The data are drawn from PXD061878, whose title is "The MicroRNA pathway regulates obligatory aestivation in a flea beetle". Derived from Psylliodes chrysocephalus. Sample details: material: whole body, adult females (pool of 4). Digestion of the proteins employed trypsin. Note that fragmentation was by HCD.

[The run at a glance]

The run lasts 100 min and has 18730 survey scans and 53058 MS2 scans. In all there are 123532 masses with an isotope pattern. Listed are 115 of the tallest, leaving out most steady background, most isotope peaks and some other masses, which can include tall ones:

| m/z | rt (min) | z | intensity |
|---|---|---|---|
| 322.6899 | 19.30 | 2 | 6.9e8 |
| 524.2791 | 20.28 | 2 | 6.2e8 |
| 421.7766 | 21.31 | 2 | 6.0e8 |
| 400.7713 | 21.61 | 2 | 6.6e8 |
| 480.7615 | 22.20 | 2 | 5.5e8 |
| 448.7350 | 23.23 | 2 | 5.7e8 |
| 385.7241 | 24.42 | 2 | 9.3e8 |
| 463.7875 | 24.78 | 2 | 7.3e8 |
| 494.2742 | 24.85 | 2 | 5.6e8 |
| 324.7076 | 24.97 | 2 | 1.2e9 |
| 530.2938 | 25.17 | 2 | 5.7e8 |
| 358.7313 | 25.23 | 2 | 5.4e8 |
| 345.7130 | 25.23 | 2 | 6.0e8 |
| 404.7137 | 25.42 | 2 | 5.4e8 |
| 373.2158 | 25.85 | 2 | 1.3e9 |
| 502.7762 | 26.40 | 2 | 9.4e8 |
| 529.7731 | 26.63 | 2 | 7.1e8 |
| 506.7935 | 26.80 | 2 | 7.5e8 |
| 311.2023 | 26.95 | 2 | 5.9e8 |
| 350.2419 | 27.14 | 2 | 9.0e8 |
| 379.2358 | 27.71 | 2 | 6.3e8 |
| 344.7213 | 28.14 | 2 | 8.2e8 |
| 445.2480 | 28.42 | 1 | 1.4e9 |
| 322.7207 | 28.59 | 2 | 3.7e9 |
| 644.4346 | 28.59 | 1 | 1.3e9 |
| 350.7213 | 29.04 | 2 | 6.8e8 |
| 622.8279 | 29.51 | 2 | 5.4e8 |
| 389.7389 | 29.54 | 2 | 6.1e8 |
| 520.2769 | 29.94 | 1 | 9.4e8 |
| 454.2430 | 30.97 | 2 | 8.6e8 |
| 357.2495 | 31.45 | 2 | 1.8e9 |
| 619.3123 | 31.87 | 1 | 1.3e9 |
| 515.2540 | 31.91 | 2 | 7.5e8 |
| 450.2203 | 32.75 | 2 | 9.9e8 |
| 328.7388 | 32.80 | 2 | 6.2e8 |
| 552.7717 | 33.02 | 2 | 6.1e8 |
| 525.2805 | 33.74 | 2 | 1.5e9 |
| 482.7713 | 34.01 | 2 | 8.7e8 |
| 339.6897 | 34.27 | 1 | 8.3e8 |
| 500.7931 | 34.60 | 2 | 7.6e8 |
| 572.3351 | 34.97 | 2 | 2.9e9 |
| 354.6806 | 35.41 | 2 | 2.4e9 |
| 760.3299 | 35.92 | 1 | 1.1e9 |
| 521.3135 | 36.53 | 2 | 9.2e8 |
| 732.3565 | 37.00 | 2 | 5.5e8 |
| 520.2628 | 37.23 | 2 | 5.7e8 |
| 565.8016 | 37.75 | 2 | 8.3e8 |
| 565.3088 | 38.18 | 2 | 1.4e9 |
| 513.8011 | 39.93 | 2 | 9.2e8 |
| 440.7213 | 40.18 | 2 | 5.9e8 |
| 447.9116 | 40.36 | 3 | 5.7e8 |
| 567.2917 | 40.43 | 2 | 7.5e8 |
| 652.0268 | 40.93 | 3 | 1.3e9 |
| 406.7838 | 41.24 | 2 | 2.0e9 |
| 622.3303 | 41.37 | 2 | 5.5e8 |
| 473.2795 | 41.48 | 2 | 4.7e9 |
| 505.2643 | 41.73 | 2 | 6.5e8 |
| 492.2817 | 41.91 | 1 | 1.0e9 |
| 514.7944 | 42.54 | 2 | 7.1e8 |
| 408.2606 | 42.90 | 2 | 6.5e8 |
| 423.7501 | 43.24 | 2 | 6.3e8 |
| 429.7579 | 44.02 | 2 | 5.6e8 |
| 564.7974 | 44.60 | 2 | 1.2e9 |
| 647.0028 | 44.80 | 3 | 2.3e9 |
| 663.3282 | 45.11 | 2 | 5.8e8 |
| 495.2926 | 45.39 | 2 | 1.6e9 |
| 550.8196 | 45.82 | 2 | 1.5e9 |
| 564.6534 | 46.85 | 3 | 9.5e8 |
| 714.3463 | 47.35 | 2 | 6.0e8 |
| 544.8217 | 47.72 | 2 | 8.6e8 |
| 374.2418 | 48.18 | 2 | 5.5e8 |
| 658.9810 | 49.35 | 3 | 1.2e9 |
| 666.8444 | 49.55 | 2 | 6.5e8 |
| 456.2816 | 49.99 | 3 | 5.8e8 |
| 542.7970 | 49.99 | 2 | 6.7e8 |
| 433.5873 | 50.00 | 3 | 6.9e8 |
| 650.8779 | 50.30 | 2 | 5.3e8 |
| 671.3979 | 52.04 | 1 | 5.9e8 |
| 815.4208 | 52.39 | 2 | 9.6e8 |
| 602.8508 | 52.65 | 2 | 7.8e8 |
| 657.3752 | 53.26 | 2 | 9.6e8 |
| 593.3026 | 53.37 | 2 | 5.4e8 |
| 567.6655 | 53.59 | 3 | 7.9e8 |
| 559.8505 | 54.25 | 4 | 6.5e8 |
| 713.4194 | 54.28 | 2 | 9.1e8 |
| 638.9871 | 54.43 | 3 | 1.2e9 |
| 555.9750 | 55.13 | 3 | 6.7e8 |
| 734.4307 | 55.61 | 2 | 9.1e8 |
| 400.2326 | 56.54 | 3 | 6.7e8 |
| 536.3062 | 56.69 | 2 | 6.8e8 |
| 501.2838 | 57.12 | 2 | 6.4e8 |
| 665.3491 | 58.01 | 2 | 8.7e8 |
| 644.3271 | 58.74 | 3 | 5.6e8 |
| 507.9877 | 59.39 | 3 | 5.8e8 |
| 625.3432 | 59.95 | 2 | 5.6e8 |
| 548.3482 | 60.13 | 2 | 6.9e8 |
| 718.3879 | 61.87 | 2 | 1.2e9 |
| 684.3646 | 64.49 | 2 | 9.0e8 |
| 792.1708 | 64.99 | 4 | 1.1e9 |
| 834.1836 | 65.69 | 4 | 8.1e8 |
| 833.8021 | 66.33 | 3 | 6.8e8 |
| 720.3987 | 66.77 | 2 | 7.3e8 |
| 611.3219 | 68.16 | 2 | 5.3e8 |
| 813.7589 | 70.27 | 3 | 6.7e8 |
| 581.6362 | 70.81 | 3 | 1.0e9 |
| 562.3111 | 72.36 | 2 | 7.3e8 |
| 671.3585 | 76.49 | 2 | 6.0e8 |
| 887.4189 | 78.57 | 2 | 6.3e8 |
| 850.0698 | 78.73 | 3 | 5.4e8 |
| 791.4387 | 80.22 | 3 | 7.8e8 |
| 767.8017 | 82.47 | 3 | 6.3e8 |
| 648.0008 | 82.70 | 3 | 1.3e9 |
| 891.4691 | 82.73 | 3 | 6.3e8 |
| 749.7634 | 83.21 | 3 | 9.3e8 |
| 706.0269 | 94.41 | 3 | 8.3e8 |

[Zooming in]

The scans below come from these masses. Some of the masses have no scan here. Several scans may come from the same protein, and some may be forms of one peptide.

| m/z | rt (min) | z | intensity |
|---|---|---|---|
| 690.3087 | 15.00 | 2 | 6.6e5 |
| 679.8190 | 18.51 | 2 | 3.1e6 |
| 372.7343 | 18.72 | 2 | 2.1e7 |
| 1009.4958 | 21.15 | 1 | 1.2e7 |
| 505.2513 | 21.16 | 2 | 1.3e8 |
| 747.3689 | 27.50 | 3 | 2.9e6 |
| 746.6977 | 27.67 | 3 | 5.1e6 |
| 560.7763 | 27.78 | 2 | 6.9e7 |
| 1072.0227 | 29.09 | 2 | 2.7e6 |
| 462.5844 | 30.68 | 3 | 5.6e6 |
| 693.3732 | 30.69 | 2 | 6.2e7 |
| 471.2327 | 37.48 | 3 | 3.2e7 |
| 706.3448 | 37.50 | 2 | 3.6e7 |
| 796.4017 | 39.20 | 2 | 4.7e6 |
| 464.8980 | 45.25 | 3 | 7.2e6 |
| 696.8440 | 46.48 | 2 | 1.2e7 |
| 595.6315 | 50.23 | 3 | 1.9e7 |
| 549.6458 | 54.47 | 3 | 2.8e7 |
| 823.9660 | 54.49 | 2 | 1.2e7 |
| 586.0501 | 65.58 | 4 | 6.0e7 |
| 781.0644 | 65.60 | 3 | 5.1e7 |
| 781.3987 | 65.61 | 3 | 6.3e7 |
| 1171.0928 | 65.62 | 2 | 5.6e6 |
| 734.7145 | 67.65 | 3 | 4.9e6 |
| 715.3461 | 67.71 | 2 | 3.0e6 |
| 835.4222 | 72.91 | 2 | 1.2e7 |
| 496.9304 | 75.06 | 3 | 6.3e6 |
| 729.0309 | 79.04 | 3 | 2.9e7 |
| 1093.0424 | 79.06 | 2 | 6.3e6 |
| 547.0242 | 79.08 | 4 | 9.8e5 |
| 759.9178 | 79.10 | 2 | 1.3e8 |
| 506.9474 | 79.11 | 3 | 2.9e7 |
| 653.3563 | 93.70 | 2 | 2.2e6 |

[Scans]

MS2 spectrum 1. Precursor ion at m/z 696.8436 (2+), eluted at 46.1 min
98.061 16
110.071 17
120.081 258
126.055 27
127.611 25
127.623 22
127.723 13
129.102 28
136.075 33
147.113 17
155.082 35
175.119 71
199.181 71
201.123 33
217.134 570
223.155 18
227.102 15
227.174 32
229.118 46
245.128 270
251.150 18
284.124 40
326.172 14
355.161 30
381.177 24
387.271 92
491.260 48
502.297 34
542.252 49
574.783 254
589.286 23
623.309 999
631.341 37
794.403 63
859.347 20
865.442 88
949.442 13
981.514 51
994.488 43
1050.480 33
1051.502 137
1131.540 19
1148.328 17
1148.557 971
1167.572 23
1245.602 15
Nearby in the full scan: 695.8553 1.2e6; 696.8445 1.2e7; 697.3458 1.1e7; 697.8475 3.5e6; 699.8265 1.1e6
Fragment ions: 175.119 = y1 | 387.271 = y3 | 502.297 = y4 | 631.341 = y5 | 794.403 = y6 | 865.442 = y7 | 994.488 = y8 | 1051.502 = y9 | 1148.557 = y10 | 574.783 = y10++ | 1245.602 = y11 | 623.309 = y11++ | 245.128 = b2 | 1131.540 = y10-NH3 | 217.134 = a2 | 155.082 = PG internal | 284.124 = PGE internal | 355.161 = PGEA internal | 381.177 = PPGE internal | 120.081 = Imm-F | 136.075 = Imm-Y
Assignment: FPPGEAYEDVIR (prob. 99%)

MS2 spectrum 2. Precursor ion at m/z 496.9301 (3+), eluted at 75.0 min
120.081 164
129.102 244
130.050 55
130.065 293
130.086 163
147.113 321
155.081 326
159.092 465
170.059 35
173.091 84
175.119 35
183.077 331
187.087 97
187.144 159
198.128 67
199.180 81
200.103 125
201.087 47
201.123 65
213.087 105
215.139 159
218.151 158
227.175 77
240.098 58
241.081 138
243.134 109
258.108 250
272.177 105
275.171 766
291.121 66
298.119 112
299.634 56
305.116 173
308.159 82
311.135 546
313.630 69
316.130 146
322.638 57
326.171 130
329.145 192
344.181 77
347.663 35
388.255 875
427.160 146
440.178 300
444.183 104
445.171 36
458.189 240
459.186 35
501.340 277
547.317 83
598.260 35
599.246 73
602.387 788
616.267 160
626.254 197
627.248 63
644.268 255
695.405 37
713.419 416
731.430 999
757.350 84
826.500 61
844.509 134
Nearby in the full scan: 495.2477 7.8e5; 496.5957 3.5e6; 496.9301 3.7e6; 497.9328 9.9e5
Fragment ions: 147.113 = y1 | 218.151 = y2 | 275.171 = y3 | 388.255 = y4 | 501.340 = y5 | 602.387 = y6 | 731.430 = y7 | 844.509 = y8 | 201.087 = b2 | 329.145 = b3 | 458.189 = b4 | 644.268 = b5 | 757.350 = b6 | 129.102 = y1-H2O | 130.086 = y1-NH3 | 201.123 = y2-NH3 | 713.419 = y7-H2O | 826.500 = y8-H2O | 183.077 = b2-H2O | 311.135 = b3-H2O | 440.178 = b4-H2O | 626.254 = b5-H2O | 173.091 = a2 | 187.144 = TI-CO internal | 199.180 = IL-CO internal | 200.103 = AQ internal | 215.139 = TI internal | 227.175 = IL internal | 240.098 = QE-H2O internal | 243.134 = IE internal | 258.108 = QE internal | 298.119 = EW-H2O internal | 316.130 = EW internal | 326.171 = IET-H2O internal | 344.181 = IET internal | 159.092 = Imm-W
Assignment: EAQEWIETILGAK with an M+1 precursor (prob. 99%)

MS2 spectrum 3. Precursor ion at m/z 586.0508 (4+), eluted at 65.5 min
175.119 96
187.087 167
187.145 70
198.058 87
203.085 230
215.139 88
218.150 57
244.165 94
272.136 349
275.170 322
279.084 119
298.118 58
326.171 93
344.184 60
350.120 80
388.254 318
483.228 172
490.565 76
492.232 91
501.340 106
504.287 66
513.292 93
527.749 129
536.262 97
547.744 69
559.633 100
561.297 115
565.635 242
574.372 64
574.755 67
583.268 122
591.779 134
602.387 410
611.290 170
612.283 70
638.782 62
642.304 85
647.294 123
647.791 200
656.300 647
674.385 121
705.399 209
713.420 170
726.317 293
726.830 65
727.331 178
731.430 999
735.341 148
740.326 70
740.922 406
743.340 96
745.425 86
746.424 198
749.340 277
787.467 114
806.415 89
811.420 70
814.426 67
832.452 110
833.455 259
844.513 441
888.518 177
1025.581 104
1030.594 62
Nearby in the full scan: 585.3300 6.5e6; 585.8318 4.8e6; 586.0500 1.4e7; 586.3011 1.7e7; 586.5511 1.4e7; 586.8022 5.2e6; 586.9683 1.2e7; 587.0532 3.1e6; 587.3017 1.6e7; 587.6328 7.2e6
Fragment ions: 218.150 = y2 | 275.170 = y3 | 388.254 = y4 | 501.340 = y5 | 602.387 = y6 | 731.430 = y7 | 844.513 = y8 | 1030.594 = y9 | 272.136 = b2 | 483.228 = b4 | 611.290 = b5 | 726.317 = b6 | 492.232 = b8++ | 527.749 = b9++ | 591.779 = b10++ | 656.300 = b11++ | 749.340 = b12++ | 713.420 = y7-H2O | 583.268 = b10-NH3++ | 647.294 = b11-H2O++ | 647.791 = b11-NH3++ | 187.145 = TI-CO internal | 215.139 = TI internal | 326.171 = IET-H2O internal | 344.184 = IET internal
Assignment: RDPNQDKEAQEWIETILGAK (prob. 99%)
Apparently also in the isolation window: M[Oxidation]MAAELAHTLLSLGER [z=3] - 175.119 = y1 | 279.084 = b2 | 350.120 = b3 | 561.297 = y5 | 674.385 = y6 | 787.467 = y7 | 888.518 = y8 | 1025.581 = y9

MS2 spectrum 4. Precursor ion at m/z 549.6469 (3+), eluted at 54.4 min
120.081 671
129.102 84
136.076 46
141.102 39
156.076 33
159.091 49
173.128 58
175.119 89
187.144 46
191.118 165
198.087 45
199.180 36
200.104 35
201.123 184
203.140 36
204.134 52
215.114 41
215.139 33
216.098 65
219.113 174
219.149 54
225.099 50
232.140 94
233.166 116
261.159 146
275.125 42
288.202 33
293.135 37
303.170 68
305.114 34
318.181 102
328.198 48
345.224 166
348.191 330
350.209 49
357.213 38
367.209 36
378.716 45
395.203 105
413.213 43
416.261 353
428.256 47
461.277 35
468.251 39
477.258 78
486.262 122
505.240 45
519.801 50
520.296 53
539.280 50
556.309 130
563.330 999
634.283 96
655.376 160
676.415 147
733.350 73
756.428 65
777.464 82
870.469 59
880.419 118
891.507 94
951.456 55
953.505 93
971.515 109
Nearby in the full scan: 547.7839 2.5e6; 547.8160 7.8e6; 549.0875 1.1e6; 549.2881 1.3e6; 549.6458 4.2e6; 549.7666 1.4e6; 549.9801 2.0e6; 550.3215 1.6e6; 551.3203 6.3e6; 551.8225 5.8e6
Fragment ions: 175.119 = y1 | 232.140 = y2 | 345.224 = y3 | 416.261 = y4 | 563.330 = y5 | 676.415 = y6 | 777.464 = y7 | 891.507 = y8 | 357.213 = b3 | 556.309 = b5 | 655.376 = b6 | 756.428 = b7 | 378.716 = b7++ | 870.469 = b8 | 971.515 = b9 | 486.262 = b9++ | 215.114 = y2-NH3 | 539.280 = b5-NH3 | 953.505 = b9-H2O | 477.258 = b9-H2O++ | 173.128 = VT-CO internal | 187.144 = TL-CO internal | 198.087 = TN-H2O internal | 200.104 = AQ internal | 201.123 = VT internal | 215.139 = TL internal | 216.098 = TN internal | 233.166 = LF-CO internal | 261.159 = LF internal | 120.081 = Imm-F
Assignment: KDIAQVTNTLFALGR (prob. 99%)
Apparently also in the isolation window: FAFVEWDGK [z=2] - 204.134 = y2 | 219.113 = b2 | 505.240 = y4 | 634.283 = y5 | 733.350 = y6 | 880.419 = y7 | 951.456 = y8

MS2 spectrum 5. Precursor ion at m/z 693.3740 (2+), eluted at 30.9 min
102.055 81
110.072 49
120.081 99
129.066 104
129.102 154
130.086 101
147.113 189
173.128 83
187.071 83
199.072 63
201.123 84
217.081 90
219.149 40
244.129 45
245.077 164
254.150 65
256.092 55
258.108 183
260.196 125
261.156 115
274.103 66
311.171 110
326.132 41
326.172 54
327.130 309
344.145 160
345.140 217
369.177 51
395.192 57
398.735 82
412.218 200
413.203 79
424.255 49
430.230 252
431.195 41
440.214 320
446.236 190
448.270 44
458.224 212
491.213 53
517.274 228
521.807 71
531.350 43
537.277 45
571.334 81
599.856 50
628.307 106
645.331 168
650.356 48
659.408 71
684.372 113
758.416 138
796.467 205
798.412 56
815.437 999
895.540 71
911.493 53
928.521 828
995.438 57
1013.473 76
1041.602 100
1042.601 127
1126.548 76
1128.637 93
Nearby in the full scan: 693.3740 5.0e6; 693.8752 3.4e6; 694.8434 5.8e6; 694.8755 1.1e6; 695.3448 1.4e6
Fragment ions: 147.113 = y1 | 261.156 = y2 | 446.236 = y4 | 517.274 = y5 | 645.331 = y6 | 758.416 = y7 | 815.437 = y8 | 928.521 = y9 | 1041.602 = y10 | 1128.637 = y11 | 129.066 = b2 | 258.108 = b3 | 345.140 = b4 | 458.224 = b5 | 129.102 = y1-H2O | 130.086 = y1-NH3 | 244.129 = y2-NH3 | 628.307 = y6-NH3 | 798.412 = y8-NH3 | 911.493 = y9-NH3 | 327.130 = b4-H2O | 440.214 = b5-H2O | 430.230 = a5 | 684.372 = parent-H2O++ | 173.128 = SI-CO internal | 187.071 = GE internal | 199.072 = ES-H2O internal | 201.123 = SI internal | 217.081 = ES internal | 256.092 = GES-H2O internal | 274.103 = GES internal | 102.055 = Imm-E | 1042.601 = y10 M+1
Assignment: AGESIIGLQAGQNK (prob. 99%)

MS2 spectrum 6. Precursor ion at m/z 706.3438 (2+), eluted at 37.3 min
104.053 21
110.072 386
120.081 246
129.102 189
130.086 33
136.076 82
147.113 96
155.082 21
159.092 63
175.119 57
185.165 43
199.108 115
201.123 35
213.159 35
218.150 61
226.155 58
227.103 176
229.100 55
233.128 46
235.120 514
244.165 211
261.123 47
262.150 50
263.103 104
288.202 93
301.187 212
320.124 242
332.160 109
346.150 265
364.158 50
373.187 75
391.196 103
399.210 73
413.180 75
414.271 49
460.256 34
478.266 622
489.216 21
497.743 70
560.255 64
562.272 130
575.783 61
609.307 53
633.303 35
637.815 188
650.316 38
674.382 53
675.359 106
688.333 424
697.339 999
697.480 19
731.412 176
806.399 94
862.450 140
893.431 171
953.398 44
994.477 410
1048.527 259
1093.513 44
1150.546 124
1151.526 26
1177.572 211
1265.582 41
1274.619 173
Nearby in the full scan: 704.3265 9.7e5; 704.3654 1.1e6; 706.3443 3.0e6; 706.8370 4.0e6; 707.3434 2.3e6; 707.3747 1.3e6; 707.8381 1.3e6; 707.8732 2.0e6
Fragment ions: 147.113 = y1 | 244.165 = y2 | 301.187 = y3 | 414.271 = y4 | 674.382 = y6 | 731.412 = y7 | 862.450 = y8 | 1048.527 = y9 | 1177.572 = y10 | 1274.619 = y11 | 637.815 = y11++ | 235.120 = b2 | 364.158 = b3 | 1265.582 = b11 | 129.102 = y1-H2O | 130.086 = y1-NH3 | 226.155 = y2-H2O | 346.150 = b3-H2O | 697.339 = parent-H2O++ | 155.082 = GP internal | 199.108 = PE-CO internal | 227.103 = PE internal | 233.128 = PY-CO internal | 261.123 = PY internal | 413.180 = PEW internal | 104.053 = Imm-M | 110.072 = Imm-H | 136.076 = Imm-Y | 159.092 = Imm-W
Assignment: HPEWMGPYLGPK (prob. 99%)

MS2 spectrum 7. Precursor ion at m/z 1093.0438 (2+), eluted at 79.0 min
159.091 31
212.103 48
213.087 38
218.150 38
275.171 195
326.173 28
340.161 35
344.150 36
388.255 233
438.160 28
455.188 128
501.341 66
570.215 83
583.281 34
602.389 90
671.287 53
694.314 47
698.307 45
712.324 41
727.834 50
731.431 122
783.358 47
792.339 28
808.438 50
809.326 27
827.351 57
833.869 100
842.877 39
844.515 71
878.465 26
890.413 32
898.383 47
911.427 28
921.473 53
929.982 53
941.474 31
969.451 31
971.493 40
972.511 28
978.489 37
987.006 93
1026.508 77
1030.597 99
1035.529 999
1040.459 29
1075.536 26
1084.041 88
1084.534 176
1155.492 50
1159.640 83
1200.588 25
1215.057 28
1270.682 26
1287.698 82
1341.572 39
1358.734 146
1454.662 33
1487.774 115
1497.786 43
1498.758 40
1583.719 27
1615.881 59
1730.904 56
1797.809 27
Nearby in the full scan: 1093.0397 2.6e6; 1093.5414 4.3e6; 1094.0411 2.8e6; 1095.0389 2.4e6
Relative to scan 3, the neutral mass is about 156.10 Da lighter. Recurring here: that scan's y2, y3, y4, y5, y6, y7, y8 and y9. Shifted by that mass, divided by the ion's charge: that scan's b5 to 455.188 (b4 here), b6 to 570.215 (b5 here), b12++ to 671.287 (b11++ here).
Fragment ions: 218.150 = y2 | 275.171 = y3 | 388.255 = y4 | 501.341 = y5 | 602.389 = y6 | 731.431 = y7 | 844.515 = y8 | 1030.597 = y9 | 1159.640 = y10 | 1287.698 = y11 | 1358.734 = y12 | 1487.774 = y13 | 1615.881 = y14 | 808.438 = y14++ | 1730.904 = y15 | 929.982 = y16++ | 987.006 = y17++ | 1035.529 = y18++ | 213.087 = b2 | 455.188 = b4 | 570.215 = b5 | 698.307 = b6 | 827.351 = b7 | 898.383 = b8 | 1155.492 = b10 | 1341.572 = b11 | 671.287 = b11++ | 1454.662 = b12 | 727.834 = b12++ | 1583.719 = b13 | 842.877 = b14++ | 1797.809 = b15 | 1270.682 = y11-NH3 | 921.473 = y16-NH3++ | 978.489 = y17-NH3++ | 438.160 = b4-NH3 | 783.358 = b13-H2O++ | 833.869 = b14-H2O++ | 890.413 = b15-H2O++ | 1084.041 = parent-H2O++ | 1084.534 = parent-NH3++ | 212.103 = PN internal | 340.161 = PNQ internal | 583.281 = PNQDK internal | 712.324 = PNQDKE internal | 159.091 = Imm-W
Assignment: DPNQDKEAQEWIETILGAK (prob. 99%)

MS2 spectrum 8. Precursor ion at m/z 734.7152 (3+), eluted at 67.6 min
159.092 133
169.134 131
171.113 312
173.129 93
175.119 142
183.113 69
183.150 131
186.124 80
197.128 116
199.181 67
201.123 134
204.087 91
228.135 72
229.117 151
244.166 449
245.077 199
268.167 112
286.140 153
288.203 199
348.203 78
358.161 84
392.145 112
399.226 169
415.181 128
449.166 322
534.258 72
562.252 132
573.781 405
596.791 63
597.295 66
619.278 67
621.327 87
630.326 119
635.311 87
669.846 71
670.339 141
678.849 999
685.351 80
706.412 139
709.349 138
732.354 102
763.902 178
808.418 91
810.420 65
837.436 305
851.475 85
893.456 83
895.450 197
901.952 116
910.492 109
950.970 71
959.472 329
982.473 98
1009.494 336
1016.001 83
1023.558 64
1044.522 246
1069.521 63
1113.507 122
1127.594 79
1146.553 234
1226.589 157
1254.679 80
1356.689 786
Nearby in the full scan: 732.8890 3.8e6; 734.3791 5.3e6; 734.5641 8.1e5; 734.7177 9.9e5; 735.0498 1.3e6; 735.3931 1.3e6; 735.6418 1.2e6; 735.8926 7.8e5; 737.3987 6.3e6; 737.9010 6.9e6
Fragment ions: 175.119 = y1 | 288.203 = y2 | 709.349 = y5 | 808.418 = y6 | 895.450 = y7 | 1009.494 = y8 | 1146.553 = y9 | 573.781 = y9++ | 630.326 = y10++ | 1356.689 = y11 | 678.849 = y11++ | 763.902 = y13++ | 837.436 = y14++ | 901.952 = y15++ | 959.472 = y16++ | 1016.001 = y17++ | 1044.522 = y18++ | 171.113 = b2 | 399.226 = b4 | 732.354 = b7 | 669.846 = y11-H2O++ | 670.339 = y11-NH3++ | 201.123 = ID-CO internal | 229.117 = ID internal | 245.077 = DE internal | 268.167 = GIP internal | 286.140 = GID internal | 348.203 = PIH internal | 358.161 = IDE internal | 392.145 = DEF internal | 415.181 = GIDE internal | 449.166 = DEFG internal
Assignment: IGIDEFGIPIHNSVYEELR with an M+1 precursor (prob. 99%)

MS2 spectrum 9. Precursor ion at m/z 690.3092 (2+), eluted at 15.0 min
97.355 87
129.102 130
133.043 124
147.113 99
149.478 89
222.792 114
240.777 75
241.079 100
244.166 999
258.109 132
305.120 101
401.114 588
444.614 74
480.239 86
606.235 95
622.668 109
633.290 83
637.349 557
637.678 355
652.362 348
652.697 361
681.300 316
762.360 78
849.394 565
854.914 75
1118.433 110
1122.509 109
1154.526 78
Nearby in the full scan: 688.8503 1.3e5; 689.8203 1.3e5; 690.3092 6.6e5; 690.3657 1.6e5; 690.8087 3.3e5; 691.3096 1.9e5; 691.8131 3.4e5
Fragment ions: 147.113 = y1 | 244.166 = y2 | 762.360 = y7 | 849.394 = y8 | 1122.509 = y10 | 258.109 = b2 | 129.102 = y1-H2O | 241.079 = b2-NH3 | 401.114 = b3-NH3 | 1118.433 = b10-H2O | 681.300 = parent-H2O++ | 133.043 = Imm-C(cam)
Assignment: QEC[Carbamidomethyl]ISSTNTDPK (prob. 90%)

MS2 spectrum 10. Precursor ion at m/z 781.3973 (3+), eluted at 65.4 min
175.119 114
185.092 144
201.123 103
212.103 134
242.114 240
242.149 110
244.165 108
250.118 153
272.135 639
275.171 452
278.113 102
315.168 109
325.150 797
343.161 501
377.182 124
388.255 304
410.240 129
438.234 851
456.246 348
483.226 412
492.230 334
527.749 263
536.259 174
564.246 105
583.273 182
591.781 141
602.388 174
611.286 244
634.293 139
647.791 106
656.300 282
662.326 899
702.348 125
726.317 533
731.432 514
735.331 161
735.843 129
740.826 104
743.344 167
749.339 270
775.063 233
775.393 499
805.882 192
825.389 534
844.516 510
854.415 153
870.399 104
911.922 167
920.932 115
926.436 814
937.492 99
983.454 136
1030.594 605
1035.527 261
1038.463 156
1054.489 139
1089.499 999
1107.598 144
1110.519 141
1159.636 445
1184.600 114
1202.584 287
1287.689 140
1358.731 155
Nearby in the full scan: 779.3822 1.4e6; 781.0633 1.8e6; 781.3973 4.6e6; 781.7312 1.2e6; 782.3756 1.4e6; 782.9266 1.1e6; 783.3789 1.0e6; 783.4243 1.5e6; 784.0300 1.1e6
Fragment ions: 275.171 = y3 | 388.255 = y4 | 602.388 = y6 | 731.432 = y7 | 844.516 = y8 | 1030.594 = y9 | 1159.636 = y10 | 1287.689 = y11 | 1358.731 = y12 | 1035.527 = y18++ | 272.135 = b2 | 483.226 = b4 | 611.286 = b5 | 726.317 = b6 | 854.415 = b7 | 983.454 = b8 | 492.230 = b8++ | 1054.489 = b9 | 527.749 = b9++ | 591.781 = b10++ | 656.300 = b11++ | 749.339 = b12++ | 805.882 = b13++ | 870.399 = b14++ | 920.932 = b15++ | 201.123 = y2-NH3 | 647.791 = b11-NH3++ | 740.826 = b12-NH3++ | 911.922 = b15-H2O++ | 775.063 = parent-H2O+++ | 775.393 = parent-NH3+++ | 212.103 = PN internal | 242.149 = LGA internal
Assignment: RDPNQDKEAQEWIETILGAK with an M+1 precursor (prob. 99%)

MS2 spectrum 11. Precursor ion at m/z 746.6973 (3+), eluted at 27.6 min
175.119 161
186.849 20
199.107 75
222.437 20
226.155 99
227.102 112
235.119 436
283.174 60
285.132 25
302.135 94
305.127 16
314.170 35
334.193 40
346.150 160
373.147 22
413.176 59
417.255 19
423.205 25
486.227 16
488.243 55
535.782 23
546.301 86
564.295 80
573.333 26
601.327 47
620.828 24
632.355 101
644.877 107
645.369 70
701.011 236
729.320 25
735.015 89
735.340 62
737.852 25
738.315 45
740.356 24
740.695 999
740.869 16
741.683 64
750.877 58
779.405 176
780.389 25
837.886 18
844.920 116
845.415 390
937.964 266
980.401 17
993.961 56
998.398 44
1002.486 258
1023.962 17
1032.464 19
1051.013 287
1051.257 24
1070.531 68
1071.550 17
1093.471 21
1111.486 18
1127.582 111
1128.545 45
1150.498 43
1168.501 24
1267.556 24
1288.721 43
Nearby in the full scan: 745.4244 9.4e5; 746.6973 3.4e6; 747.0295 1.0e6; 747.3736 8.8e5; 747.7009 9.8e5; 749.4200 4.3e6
Compared with scan 6, this peptide measures about 826.40 Da heavier. The peaks in common include that scan's b2. Moved by the same mass, divided by the ion's charge: scan 6's y3 to 1127.582 (y10 here), y11++ to 1051.013 (y18++ here).
Fragment ions: 175.119 = y1 | 417.255 = y3 | 546.301 = y4 | 845.415 = y7 | 423.205 = y7++ | 535.782 = y9++ | 1127.582 = y10 | 564.295 = y10++ | 620.828 = y11++ | 779.405 = y14++ | 844.920 = y15++ | 937.964 = y16++ | 1002.486 = y17++ | 1051.013 = y18++ | 701.011 = y18+++ | 235.119 = b2 | 738.315 = b6 | 1111.486 = b9 | 993.961 = y17-NH3++ | 346.150 = b3-H2O | 980.401 = b8-H2O | 1150.498 = b10-H2O | 780.389 = b14-H2O++ | 837.886 = b15-H2O++ | 1023.962 = b18-NH3++ | 740.695 = parent-H2O+++ | 199.107 = PE-CO internal | 226.155 = PK internal | 227.102 = PE internal | 283.174 = GPK internal
Assignment: HPEWMGPYLGPKPSDENKR (prob. 99%)

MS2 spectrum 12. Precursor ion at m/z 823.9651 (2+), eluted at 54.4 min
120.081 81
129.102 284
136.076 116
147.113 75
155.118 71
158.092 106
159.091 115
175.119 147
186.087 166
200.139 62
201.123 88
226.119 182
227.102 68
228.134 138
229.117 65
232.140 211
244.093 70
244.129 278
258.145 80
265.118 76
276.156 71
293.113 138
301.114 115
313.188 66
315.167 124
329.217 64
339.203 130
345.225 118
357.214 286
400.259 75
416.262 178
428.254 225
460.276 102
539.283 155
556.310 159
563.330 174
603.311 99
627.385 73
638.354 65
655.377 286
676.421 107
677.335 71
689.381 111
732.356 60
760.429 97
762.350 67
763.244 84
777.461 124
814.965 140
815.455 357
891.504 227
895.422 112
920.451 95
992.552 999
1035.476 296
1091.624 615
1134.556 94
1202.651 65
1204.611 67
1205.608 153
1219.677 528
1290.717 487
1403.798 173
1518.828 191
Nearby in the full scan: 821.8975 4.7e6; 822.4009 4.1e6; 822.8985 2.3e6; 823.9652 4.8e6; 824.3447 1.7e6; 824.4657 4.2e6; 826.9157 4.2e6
Same neutral mass as scan 4, in a different charge state and at about the same time. Shared peaks include that scan's y1, y2, y3, y4, y5, y6, y7 and y8.
Fragment ions: 175.119 = y1 | 232.140 = y2 | 345.225 = y3 | 416.262 = y4 | 563.330 = y5 | 676.421 = y6 | 777.461 = y7 | 891.504 = y8 | 992.552 = y9 | 1091.624 = y10 | 1219.677 = y11 | 1290.717 = y12 | 1403.798 = y13 | 1518.828 = y14 | 244.129 = b2 | 357.214 = b3 | 428.254 = b4 | 556.310 = b5 | 655.377 = b6 | 158.092 = y1-NH3 | 760.429 = y7-NH3 | 1202.651 = y11-NH3 | 226.119 = b2-H2O | 227.102 = b2-NH3 | 339.203 = b3-H2O | 539.283 = b5-NH3 | 638.354 = b6-NH3 | 329.217 = a3 | 627.385 = a6 | 814.965 = parent-H2O++ | 815.455 = parent-NH3++ | 200.139 = QV-CO internal | 201.123 = VT internal | 228.134 = QV internal | 229.117 = DI internal | 313.188 = IAQ internal | 315.167 = VTN internal | 120.081 = Imm-F
Assignment: KDIAQVTNTLFALGR (prob. 99%)

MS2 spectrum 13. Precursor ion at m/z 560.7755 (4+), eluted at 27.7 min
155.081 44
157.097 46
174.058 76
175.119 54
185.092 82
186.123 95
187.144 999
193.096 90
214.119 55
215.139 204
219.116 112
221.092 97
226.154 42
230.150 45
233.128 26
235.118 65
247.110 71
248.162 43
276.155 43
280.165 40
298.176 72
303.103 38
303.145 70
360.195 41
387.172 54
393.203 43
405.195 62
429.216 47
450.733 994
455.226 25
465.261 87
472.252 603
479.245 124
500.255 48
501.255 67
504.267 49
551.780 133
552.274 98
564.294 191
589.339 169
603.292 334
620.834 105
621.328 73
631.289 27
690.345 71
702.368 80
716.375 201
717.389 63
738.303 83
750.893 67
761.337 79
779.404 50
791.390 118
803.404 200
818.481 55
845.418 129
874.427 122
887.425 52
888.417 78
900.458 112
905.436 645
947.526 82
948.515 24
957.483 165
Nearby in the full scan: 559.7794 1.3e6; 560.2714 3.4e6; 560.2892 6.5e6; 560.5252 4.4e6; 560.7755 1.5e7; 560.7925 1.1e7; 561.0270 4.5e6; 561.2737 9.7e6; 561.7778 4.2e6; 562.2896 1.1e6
Fragment ions: 175.119 = y1 | 845.418 = y7 | 564.294 = y10++ | 620.834 = y11++ | 702.368 = y12++ | 750.893 = y13++ | 779.404 = y14++ | 235.118 = b2 | 738.303 = b6
Assignment: HPEWMGPYLGPKPSDENKR with an M+2 precursor (prob. 90%)

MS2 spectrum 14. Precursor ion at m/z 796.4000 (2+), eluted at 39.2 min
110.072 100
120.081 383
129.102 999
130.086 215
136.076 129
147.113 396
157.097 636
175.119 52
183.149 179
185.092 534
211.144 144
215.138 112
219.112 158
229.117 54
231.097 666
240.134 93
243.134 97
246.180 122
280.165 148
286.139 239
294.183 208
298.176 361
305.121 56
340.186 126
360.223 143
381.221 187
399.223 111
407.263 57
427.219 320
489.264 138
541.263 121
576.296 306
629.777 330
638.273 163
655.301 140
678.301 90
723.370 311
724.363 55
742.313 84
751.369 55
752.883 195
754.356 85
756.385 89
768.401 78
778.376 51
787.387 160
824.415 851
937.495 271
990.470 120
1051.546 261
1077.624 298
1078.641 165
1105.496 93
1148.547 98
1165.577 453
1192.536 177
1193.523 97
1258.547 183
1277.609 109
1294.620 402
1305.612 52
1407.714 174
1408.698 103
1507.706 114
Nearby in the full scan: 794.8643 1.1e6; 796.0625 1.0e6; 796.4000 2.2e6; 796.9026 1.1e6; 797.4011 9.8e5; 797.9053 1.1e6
Fragment ions: 147.113 = y1 | 246.180 = y2 | 360.223 = y3 | 489.264 = y4 | 576.296 = y5 | 723.370 = y6 | 824.415 = y7 | 937.495 = y8 | 1051.546 = y9 | 1165.577 = y10 | 1294.620 = y11 | 1407.714 = y12 | 752.883 = y13++ | 185.092 = b2 | 298.176 = b3 | 427.219 = b4 | 541.263 = b5 | 655.301 = b6 | 768.401 = b7 | 129.102 = y1-H2O | 130.086 = y1-NH3 | 1148.547 = y10-NH3 | 1277.609 = y11-NH3 | 280.165 = b3-H2O | 638.273 = b6-NH3 | 751.369 = b7-NH3 | 157.097 = a2 | 787.387 = parent-H2O++ | 183.149 = PL-CO internal | 211.144 = PL internal | 215.138 = IT internal | 243.134 = LE internal | 340.186 = PLE internal | 120.081 = Imm-F
Assignment: SPLENNITFSENVK (prob. 99%)
Apparently also in the isolation window: GVELSDSFNFNPHK [z=2] - 286.139 = b3 | 381.221 = y3 | 399.223 = b4 | 1192.536 = y10

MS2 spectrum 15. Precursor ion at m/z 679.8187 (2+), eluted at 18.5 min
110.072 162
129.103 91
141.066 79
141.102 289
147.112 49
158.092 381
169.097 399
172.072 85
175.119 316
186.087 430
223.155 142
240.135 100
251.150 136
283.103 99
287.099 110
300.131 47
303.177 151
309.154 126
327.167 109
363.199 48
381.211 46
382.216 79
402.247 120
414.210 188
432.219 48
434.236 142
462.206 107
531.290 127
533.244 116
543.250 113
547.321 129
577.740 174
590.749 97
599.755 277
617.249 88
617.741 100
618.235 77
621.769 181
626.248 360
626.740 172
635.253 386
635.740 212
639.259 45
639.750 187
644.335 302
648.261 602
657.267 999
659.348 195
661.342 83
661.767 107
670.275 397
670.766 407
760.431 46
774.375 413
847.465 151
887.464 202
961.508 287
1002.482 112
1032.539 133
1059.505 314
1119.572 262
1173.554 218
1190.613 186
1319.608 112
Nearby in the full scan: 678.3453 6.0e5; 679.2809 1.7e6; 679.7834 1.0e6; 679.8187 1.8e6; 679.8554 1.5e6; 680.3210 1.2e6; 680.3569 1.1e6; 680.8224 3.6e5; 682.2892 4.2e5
Fragment ions: 175.119 = y1 | 402.247 = y3 | 531.290 = y4 | 659.348 = y5 | 774.375 = y6 | 887.464 = y7 | 1002.482 = y8 | 1059.505 = y9 | 1173.554 = y10 | 186.087 = b2 | 300.131 = b3 | 283.103 = b3-NH3 | 158.092 = a2 | 287.099 = NGD internal
Assignment: NANGDIDQENLR (prob. 99%)

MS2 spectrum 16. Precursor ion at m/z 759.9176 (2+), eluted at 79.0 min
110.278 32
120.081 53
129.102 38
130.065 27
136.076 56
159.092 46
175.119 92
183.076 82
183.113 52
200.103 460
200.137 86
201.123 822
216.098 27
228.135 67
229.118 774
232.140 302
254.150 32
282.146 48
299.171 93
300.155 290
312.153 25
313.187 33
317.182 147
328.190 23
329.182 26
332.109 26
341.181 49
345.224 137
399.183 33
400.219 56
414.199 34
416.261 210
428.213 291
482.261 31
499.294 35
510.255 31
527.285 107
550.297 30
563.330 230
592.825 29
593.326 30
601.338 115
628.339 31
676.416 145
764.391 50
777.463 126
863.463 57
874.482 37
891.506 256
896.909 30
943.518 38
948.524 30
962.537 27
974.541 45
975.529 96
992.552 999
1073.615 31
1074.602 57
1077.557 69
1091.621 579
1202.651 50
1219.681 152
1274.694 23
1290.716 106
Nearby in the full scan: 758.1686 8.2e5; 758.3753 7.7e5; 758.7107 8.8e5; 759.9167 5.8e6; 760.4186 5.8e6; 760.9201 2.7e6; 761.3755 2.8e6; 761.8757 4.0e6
Compared with scan 12, the neutral mass is about 128.10 Da lighter. The peaks in common include that scan's y5, y6, y7, y8, y9, y10, y11 and y12. Shifted by that mass: that scan's b3 to 229.118 (b2 here), b4 to 300.155 (b3 here), b5 to 428.213 (b4 here), b6 to 527.285 (b5 here).
Fragment ions: 175.119 = y1 | 232.140 = y2 | 345.224 = y3 | 416.261 = y4 | 563.330 = y5 | 676.416 = y6 | 777.463 = y7 | 891.506 = y8 | 992.552 = y9 | 1091.621 = y10 | 1219.681 = y11 | 1290.716 = y12 | 229.118 = b2 | 300.155 = b3 | 428.213 = b4 | 527.285 = b5 | 874.482 = y8-NH3 | 974.541 = y9-H2O | 975.529 = y9-NH3 | 1073.615 = y10-H2O | 1074.602 = y10-NH3 | 1202.651 = y11-NH3 | 601.338 = y11-H2O++ | 282.146 = b3-H2O | 510.255 = b5-NH3 | 201.123 = a2 | 400.219 = a4 | 200.103 = AQ internal | 216.098 = TN internal | 228.135 = QV internal | 299.171 = AQV internal | 313.187 = IAQ internal | 329.182 = QVT internal | 120.081 = Imm-F
Assignment: DIAQVTNTLFALGR (prob. 99%)

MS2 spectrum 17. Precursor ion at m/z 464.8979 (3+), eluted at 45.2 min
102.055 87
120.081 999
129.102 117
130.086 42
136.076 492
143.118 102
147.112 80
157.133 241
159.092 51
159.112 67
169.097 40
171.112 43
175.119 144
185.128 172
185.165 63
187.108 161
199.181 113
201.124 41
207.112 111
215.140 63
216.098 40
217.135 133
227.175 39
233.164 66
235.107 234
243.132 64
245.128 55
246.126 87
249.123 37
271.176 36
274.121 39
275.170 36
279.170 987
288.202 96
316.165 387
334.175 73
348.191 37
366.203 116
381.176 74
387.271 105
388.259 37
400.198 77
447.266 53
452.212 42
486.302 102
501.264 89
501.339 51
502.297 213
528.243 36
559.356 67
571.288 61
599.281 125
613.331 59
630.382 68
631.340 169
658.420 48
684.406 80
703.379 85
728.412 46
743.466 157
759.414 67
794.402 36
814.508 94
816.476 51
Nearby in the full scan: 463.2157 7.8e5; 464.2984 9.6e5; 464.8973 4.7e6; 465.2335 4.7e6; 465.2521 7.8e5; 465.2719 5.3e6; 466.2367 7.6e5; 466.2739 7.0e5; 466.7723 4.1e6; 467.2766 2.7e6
The same neutral mass as scan 1, at another charge. The peaks in common include scan 1's b2, y1, y3, y4, y5 and y6.
Fragment ions: 175.119 = y1 | 288.202 = y2 | 387.271 = y3 | 502.297 = y4 | 631.340 = y5 | 794.402 = y6 | 245.128 = b2 | 528.243 = b5 | 599.281 = b6 | 271.176 = y2-NH3 | 613.331 = y5-H2O | 217.135 = a2 | 571.288 = a6 | 381.176 = PPGE internal | 452.212 = PPGEA internal | 102.055 = Imm-E | 120.081 = Imm-F | 136.076 = Imm-Y
Assignment: FPPGEAYEDVIR (prob. 99%)

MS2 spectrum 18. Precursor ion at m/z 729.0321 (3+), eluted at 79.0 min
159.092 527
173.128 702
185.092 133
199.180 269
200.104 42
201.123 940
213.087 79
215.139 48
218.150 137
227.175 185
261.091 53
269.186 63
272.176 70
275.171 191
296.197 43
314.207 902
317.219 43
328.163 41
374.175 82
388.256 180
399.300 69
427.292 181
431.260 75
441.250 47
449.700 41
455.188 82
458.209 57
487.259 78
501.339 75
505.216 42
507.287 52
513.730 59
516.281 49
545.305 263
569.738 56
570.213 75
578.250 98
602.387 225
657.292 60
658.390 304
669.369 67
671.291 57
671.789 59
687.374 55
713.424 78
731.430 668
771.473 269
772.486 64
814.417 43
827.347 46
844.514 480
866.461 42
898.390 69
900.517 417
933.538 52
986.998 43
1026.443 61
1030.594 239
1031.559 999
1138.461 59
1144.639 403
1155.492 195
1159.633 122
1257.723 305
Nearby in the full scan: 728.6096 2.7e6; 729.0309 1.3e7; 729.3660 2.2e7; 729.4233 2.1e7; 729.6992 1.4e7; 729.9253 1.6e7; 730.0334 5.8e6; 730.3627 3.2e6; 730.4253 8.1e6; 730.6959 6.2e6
Same neutral mass as scan 7, at another charge and at about the same time. Shared peaks include that scan's y4, y5, y6, y7, y8, y9, y10 and y17++.
Fragment ions: 218.150 = y2 | 275.171 = y3 | 388.256 = y4 | 501.339 = y5 | 602.387 = y6 | 731.430 = y7 | 844.514 = y8 | 1030.594 = y9 | 1159.633 = y10 | 986.998 = y17++ | 213.087 = b2 | 455.188 = b4 | 570.213 = b5 | 827.347 = b7 | 898.390 = b8 | 449.700 = b8++ | 1026.443 = b9 | 513.730 = b9++ | 1155.492 = b10 | 578.250 = b10++ | 671.291 = b11++ | 201.123 = y2-NH3 | 713.424 = y7-H2O | 507.287 = y9-NH3++ | 505.216 = b9-NH3++ | 1138.461 = b10-NH3 | 569.738 = b10-NH3++ | 185.092 = a2 | 199.180 = IL-CO internal | 200.104 = AQ internal | 215.139 = TI internal | 227.175 = IL internal | 159.092 = Imm-W | 671.789 = b11++ M+1
Assignment: DPNQDKEAQEWIETILGAK (prob. 99%)
Apparently also in the isolation window: TVLIMELINNVAK [z=2] - 314.207 = b3 | 317.219 = y3 | 427.292 = b4 | 431.260 = y4 | 545.305 = y5 | 658.390 = y6 | 687.374 = b6 | 771.473 = y7 | 900.517 = y8 | 1031.559 = y9 | 1144.639 = y10 | 1257.723 = y11

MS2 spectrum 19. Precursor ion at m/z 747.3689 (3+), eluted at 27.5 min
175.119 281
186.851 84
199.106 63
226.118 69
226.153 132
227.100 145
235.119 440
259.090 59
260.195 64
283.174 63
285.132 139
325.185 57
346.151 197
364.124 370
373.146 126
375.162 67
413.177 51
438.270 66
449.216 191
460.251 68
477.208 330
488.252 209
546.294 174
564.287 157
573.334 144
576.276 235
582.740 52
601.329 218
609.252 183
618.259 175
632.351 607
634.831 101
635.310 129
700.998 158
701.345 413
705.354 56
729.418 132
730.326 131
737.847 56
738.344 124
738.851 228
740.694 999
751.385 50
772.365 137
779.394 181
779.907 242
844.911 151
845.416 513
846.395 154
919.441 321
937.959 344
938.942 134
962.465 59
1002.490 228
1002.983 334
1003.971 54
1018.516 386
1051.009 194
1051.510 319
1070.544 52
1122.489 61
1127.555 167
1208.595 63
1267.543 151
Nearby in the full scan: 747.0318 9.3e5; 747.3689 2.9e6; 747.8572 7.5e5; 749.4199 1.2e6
Fragment ions: 175.119 = y1 | 546.294 = y4 | 845.416 = y7 | 1070.544 = y9 | 1127.555 = y10 | 564.287 = y10++ | 779.394 = y14++ | 844.911 = y15++ | 937.959 = y16++ | 1002.490 = y17++ | 1051.009 = y18++ | 235.119 = b2 | 346.151 = b3-H2O | 740.694 = parent-H2O+++ | 283.174 = GPK internal | 413.177 = PEW internal | 1002.983 = y17++ M+1 | 1051.510 = y18++ M+1
Assignment: HPEWMGPYLGPKPSDENKR with an M+2 precursor (prob. 99%)

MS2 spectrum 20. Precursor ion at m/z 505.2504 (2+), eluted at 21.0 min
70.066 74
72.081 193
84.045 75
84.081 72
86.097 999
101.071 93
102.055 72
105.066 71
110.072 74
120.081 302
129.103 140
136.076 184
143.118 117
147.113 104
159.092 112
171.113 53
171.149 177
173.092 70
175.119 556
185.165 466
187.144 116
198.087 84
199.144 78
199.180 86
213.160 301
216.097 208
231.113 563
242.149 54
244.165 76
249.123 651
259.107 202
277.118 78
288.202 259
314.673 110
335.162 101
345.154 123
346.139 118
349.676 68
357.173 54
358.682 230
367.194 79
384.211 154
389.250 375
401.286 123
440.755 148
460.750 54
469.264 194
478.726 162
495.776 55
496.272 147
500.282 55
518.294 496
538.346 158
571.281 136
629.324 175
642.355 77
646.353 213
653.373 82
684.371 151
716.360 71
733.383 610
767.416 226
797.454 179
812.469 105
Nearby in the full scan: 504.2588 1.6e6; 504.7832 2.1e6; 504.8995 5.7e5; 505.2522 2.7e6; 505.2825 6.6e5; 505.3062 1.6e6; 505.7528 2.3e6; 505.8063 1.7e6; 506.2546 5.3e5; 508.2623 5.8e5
Fragment ions: 175.119 = y1 | 288.202 = y2 | 389.250 = y3 | 518.294 = y4 | 646.353 = y5 | 733.383 = y6 | 367.194 = y6++ | 277.118 = b2 | 500.282 = y4-H2O | 629.324 = y5-NH3 | 314.673 = y5-H2O++ | 716.360 = y6-NH3 | 358.682 = y6-NH3++ | 259.107 = b2-H2O | 346.139 = b3-H2O | 102.055 = a1 | 249.123 = a2 | 198.087 = SQ-H2O internal | 216.097 = SQ internal | 84.045 = Imm-E-H2O | 86.097 = Imm-L/I | 101.071 = Imm-Q | 120.081 = Imm-F
Assignment: EFSQETLR (prob. 99%)

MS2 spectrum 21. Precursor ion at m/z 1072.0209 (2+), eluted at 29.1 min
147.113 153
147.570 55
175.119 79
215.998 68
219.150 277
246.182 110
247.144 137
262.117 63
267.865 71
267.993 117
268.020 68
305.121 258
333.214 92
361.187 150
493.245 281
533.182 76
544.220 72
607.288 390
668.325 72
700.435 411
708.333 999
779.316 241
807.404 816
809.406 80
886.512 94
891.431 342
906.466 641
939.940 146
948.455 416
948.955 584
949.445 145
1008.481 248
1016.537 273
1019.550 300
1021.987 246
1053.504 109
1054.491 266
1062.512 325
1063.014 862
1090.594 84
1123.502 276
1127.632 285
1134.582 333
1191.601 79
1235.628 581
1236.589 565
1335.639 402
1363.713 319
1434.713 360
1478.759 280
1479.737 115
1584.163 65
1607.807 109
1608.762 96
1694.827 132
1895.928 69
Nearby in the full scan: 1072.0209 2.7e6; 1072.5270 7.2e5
Fragment ions: 147.113 = y1 | 246.182 = y2 | 333.214 = y3 | 493.245 = y4 | 607.288 = y5 | 708.333 = y6 | 807.404 = y7 | 906.466 = y8 | 1019.550 = y9 | 1134.582 = y10 | 1235.628 = y11 | 1363.713 = y12 | 1478.759 = y13 | 1607.807 = y14 | 1694.827 = y15 | 891.431 = y16++ | 1895.928 = y17 | 948.455 = y17++ | 1021.987 = y18++ | 247.144 = b2 | 361.187 = b3 | 779.316 = b7 | 1123.502 = b10 | 1236.589 = b11 | 1335.639 = b12 | 668.325 = b12++ | 1434.713 = b13 | 939.940 = b17-H2O++ | 219.150 = a2 | 1062.512 = parent-H2O++ | 1063.014 = parent-NH3++ | 262.117 = FN internal | 948.955 = y17++ M+1
Assignment: VFNSSEDKTDIVVTNC[Carbamidomethyl]SVK with an M+1 precursor (prob. 99%)

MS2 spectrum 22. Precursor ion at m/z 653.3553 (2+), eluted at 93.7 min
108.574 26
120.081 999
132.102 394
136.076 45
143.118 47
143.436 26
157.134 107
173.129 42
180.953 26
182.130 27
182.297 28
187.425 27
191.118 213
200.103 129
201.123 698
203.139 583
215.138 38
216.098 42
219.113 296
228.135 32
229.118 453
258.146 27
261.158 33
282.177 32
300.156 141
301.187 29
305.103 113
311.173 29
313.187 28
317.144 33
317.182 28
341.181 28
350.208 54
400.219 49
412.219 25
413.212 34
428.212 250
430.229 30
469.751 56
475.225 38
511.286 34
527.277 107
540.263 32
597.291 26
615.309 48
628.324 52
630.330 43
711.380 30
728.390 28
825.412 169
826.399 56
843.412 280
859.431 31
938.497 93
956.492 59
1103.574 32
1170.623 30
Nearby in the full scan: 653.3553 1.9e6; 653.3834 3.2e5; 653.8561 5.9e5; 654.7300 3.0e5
Relative to scan 16, the neutral mass is about 213.12 Da lighter. The peaks in common include that scan's b2, b3, b4 and b5. Shifted by that mass: that scan's y3 to 132.102 (y1 here), y4 to 203.139 (y2 here), y5 to 350.208 (y3 here).
Fragment ions: 132.102 = y1 | 203.139 = y2 | 350.208 = y3 | 229.118 = b2 | 300.156 = b3 | 428.212 = b4 | 527.277 = b5 | 628.324 = b6 | 843.412 = b8 | 956.492 = b9 | 1103.574 = b10 | 825.412 = b8-H2O | 826.399 = b8-NH3 | 938.497 = b9-H2O | 201.123 = a2 | 400.219 = a4 | 191.118 = FA-CO internal | 200.103 = AQ internal | 215.138 = TL internal | 216.098 = TN internal | 219.113 = FA internal | 228.135 = QV internal | 261.158 = LF internal | 313.187 = IAQ internal | 317.144 = TNT internal | 430.229 = TNTL internal | 120.081 = Imm-F
Assignment: DIAQVTNTLFAL (prob. 99%)

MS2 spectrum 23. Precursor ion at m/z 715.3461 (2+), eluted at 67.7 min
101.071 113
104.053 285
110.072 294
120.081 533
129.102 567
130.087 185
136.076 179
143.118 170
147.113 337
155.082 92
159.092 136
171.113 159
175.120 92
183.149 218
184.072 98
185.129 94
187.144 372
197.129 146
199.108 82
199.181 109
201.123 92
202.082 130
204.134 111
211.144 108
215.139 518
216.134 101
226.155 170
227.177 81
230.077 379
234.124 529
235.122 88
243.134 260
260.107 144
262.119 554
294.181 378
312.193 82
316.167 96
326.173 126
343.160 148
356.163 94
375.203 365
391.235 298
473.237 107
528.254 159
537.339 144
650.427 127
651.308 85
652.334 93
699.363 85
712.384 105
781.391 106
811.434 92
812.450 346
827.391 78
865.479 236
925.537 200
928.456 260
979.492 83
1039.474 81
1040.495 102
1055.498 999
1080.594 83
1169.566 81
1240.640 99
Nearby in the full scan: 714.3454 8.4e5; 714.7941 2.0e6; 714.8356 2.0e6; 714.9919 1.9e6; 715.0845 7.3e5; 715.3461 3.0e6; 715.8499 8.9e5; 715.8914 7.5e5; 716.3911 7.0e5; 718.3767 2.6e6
Fragment ions: 147.113 = y1 | 294.181 = y2 | 391.235 = y3 | 781.391 = y6 | 928.456 = y7 | 243.134 = b2 | 129.102 = y1-H2O | 130.087 = y1-NH3 | 356.163 = b3-H2O | 215.139 = a2 | 101.071 = Imm-Q | 104.053 = Imm-M | 120.081 = Imm-F
Assignment: ELMQFENFPFK (prob. 99%)

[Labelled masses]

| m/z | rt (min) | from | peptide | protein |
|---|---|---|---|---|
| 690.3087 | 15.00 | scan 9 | QEC[Carbamidomethyl]ISSTNTDPK | Uncharacterized protein (A0A9P0CXU6) |
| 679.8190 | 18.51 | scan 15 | NANGDIDQENLR | Uncharacterized protein (A0A9P0CXU6) |
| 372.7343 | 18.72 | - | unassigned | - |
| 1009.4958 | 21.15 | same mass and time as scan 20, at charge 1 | EFSQETLR | Calponin-homology (CH) domain-containing protein (A0A9P0CUG5) |
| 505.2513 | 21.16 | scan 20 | EFSQETLR | Calponin-homology (CH) domain-containing protein (A0A9P0CUG5) |
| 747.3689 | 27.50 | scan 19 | HPEWMGPYLGPKPSDENKR with an M+2 precursor | Calponin-homology (CH) domain-containing protein (A0A9P0CUG5) |
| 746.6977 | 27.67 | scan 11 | HPEWMGPYLGPKPSDENKR | Calponin-homology (CH) domain-containing protein (A0A9P0CUG5) |
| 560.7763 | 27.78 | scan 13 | HPEWMGPYLGPKPSDENKR with an M+2 precursor | Calponin-homology (CH) domain-containing protein (A0A9P0CUG5) |
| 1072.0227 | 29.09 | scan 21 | VFNSSEDKTDIVVTNC[Carbamidomethyl]SVK with an M+1 precursor | Uncharacterized protein (A0A9P0CXU6) |
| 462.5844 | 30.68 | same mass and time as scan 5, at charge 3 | AGESIIGLQAGQNK | Calponin-homology (CH) domain-containing protein (A0A9P0CUG5) |
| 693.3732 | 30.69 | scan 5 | AGESIIGLQAGQNK | Calponin-homology (CH) domain-containing protein (A0A9P0CUG5) |
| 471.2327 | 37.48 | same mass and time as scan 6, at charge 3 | HPEWMGPYLGPK | Calponin-homology (CH) domain-containing protein (A0A9P0CUG5) |
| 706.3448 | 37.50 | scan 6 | HPEWMGPYLGPK | Calponin-homology (CH) domain-containing protein (A0A9P0CUG5) |
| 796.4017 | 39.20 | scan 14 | SPLENNITFSENVK | Flavin-containing monooxygenase (A0A9P0D5I2) |
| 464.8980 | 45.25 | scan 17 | FPPGEAYEDVIR | Calponin-homology (CH) domain-containing protein (A0A9P0CUG5) |
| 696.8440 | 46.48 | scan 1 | FPPGEAYEDVIR | Calponin-homology (CH) domain-containing protein (A0A9P0CUG5) |
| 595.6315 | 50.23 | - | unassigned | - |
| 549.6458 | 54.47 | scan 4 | KDIAQVTNTLFALGR | Calponin-homology (CH) domain-containing protein (A0A9P0CUG5) |
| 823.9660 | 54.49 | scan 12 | KDIAQVTNTLFALGR | Calponin-homology (CH) domain-containing protein (A0A9P0CUG5) |
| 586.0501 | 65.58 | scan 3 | RDPNQDKEAQEWIETILGAK | Calponin-homology (CH) domain-containing protein (A0A9P0CUG5) |
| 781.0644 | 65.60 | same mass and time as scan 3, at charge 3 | RDPNQDKEAQEWIETILGAK | Calponin-homology (CH) domain-containing protein (A0A9P0CUG5) |
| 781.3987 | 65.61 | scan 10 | RDPNQDKEAQEWIETILGAK with an M+1 precursor | Calponin-homology (CH) domain-containing protein (A0A9P0CUG5) |
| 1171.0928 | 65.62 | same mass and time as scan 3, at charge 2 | RDPNQDKEAQEWIETILGAK | Calponin-homology (CH) domain-containing protein (A0A9P0CUG5) |
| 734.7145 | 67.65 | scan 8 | IGIDEFGIPIHNSVYEELR with an M+1 precursor | Flavin-containing monooxygenase (A0A9P0D5I2) |
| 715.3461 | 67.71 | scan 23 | ELMQFENFPFK | Flavin-containing monooxygenase (A0A9P0D5I2) |
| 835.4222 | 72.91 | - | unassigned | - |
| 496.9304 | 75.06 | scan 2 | EAQEWIETILGAK with an M+1 precursor | Calponin-homology (CH) domain-containing protein (A0A9P0CUG5) |
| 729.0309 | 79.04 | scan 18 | DPNQDKEAQEWIETILGAK | Calponin-homology (CH) domain-containing protein (A0A9P0CUG5) |
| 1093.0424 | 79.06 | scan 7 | DPNQDKEAQEWIETILGAK | Calponin-homology (CH) domain-containing protein (A0A9P0CUG5) |
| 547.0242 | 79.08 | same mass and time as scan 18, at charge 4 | DPNQDKEAQEWIETILGAK | Calponin-homology (CH) domain-containing protein (A0A9P0CUG5) |
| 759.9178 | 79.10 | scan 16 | DIAQVTNTLFALGR | Calponin-homology (CH) domain-containing protein (A0A9P0CUG5) |
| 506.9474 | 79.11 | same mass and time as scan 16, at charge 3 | DIAQVTNTLFALGR | Calponin-homology (CH) domain-containing protein (A0A9P0CUG5) |
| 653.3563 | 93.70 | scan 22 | DIAQVTNTLFAL | Calponin-homology (CH) domain-containing protein (A0A9P0CUG5) |

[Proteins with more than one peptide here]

- Scans 1, 2, 3, 4, 5, 6, 7, 10, 11, 12, 13, 16, 17, 18, 19, 20 and 22: 11 peptides of Calponin-homology (CH) domain-containing protein (PSYICH_LOCUS7591, A0A9P0CUG5). These scans cover residues 15-46, 106-120 and 125-165 of its 184 residues.
- Scans 8, 14 and 23: 3 peptides of Flavin-containing monooxygenase (PSYICH_LOCUS11734, A0A9P0D5I2). These scans cover residues 45-63, 69-79 and 217-230 of its 406 residues.
- Scans 9, 15 and 21: 3 peptides of Uncharacterized protein (PSYICH_LOCUS10360, A0A9P0CXU6). These scans cover residues 269-280, 311-322 and 327-345 of its 376 residues.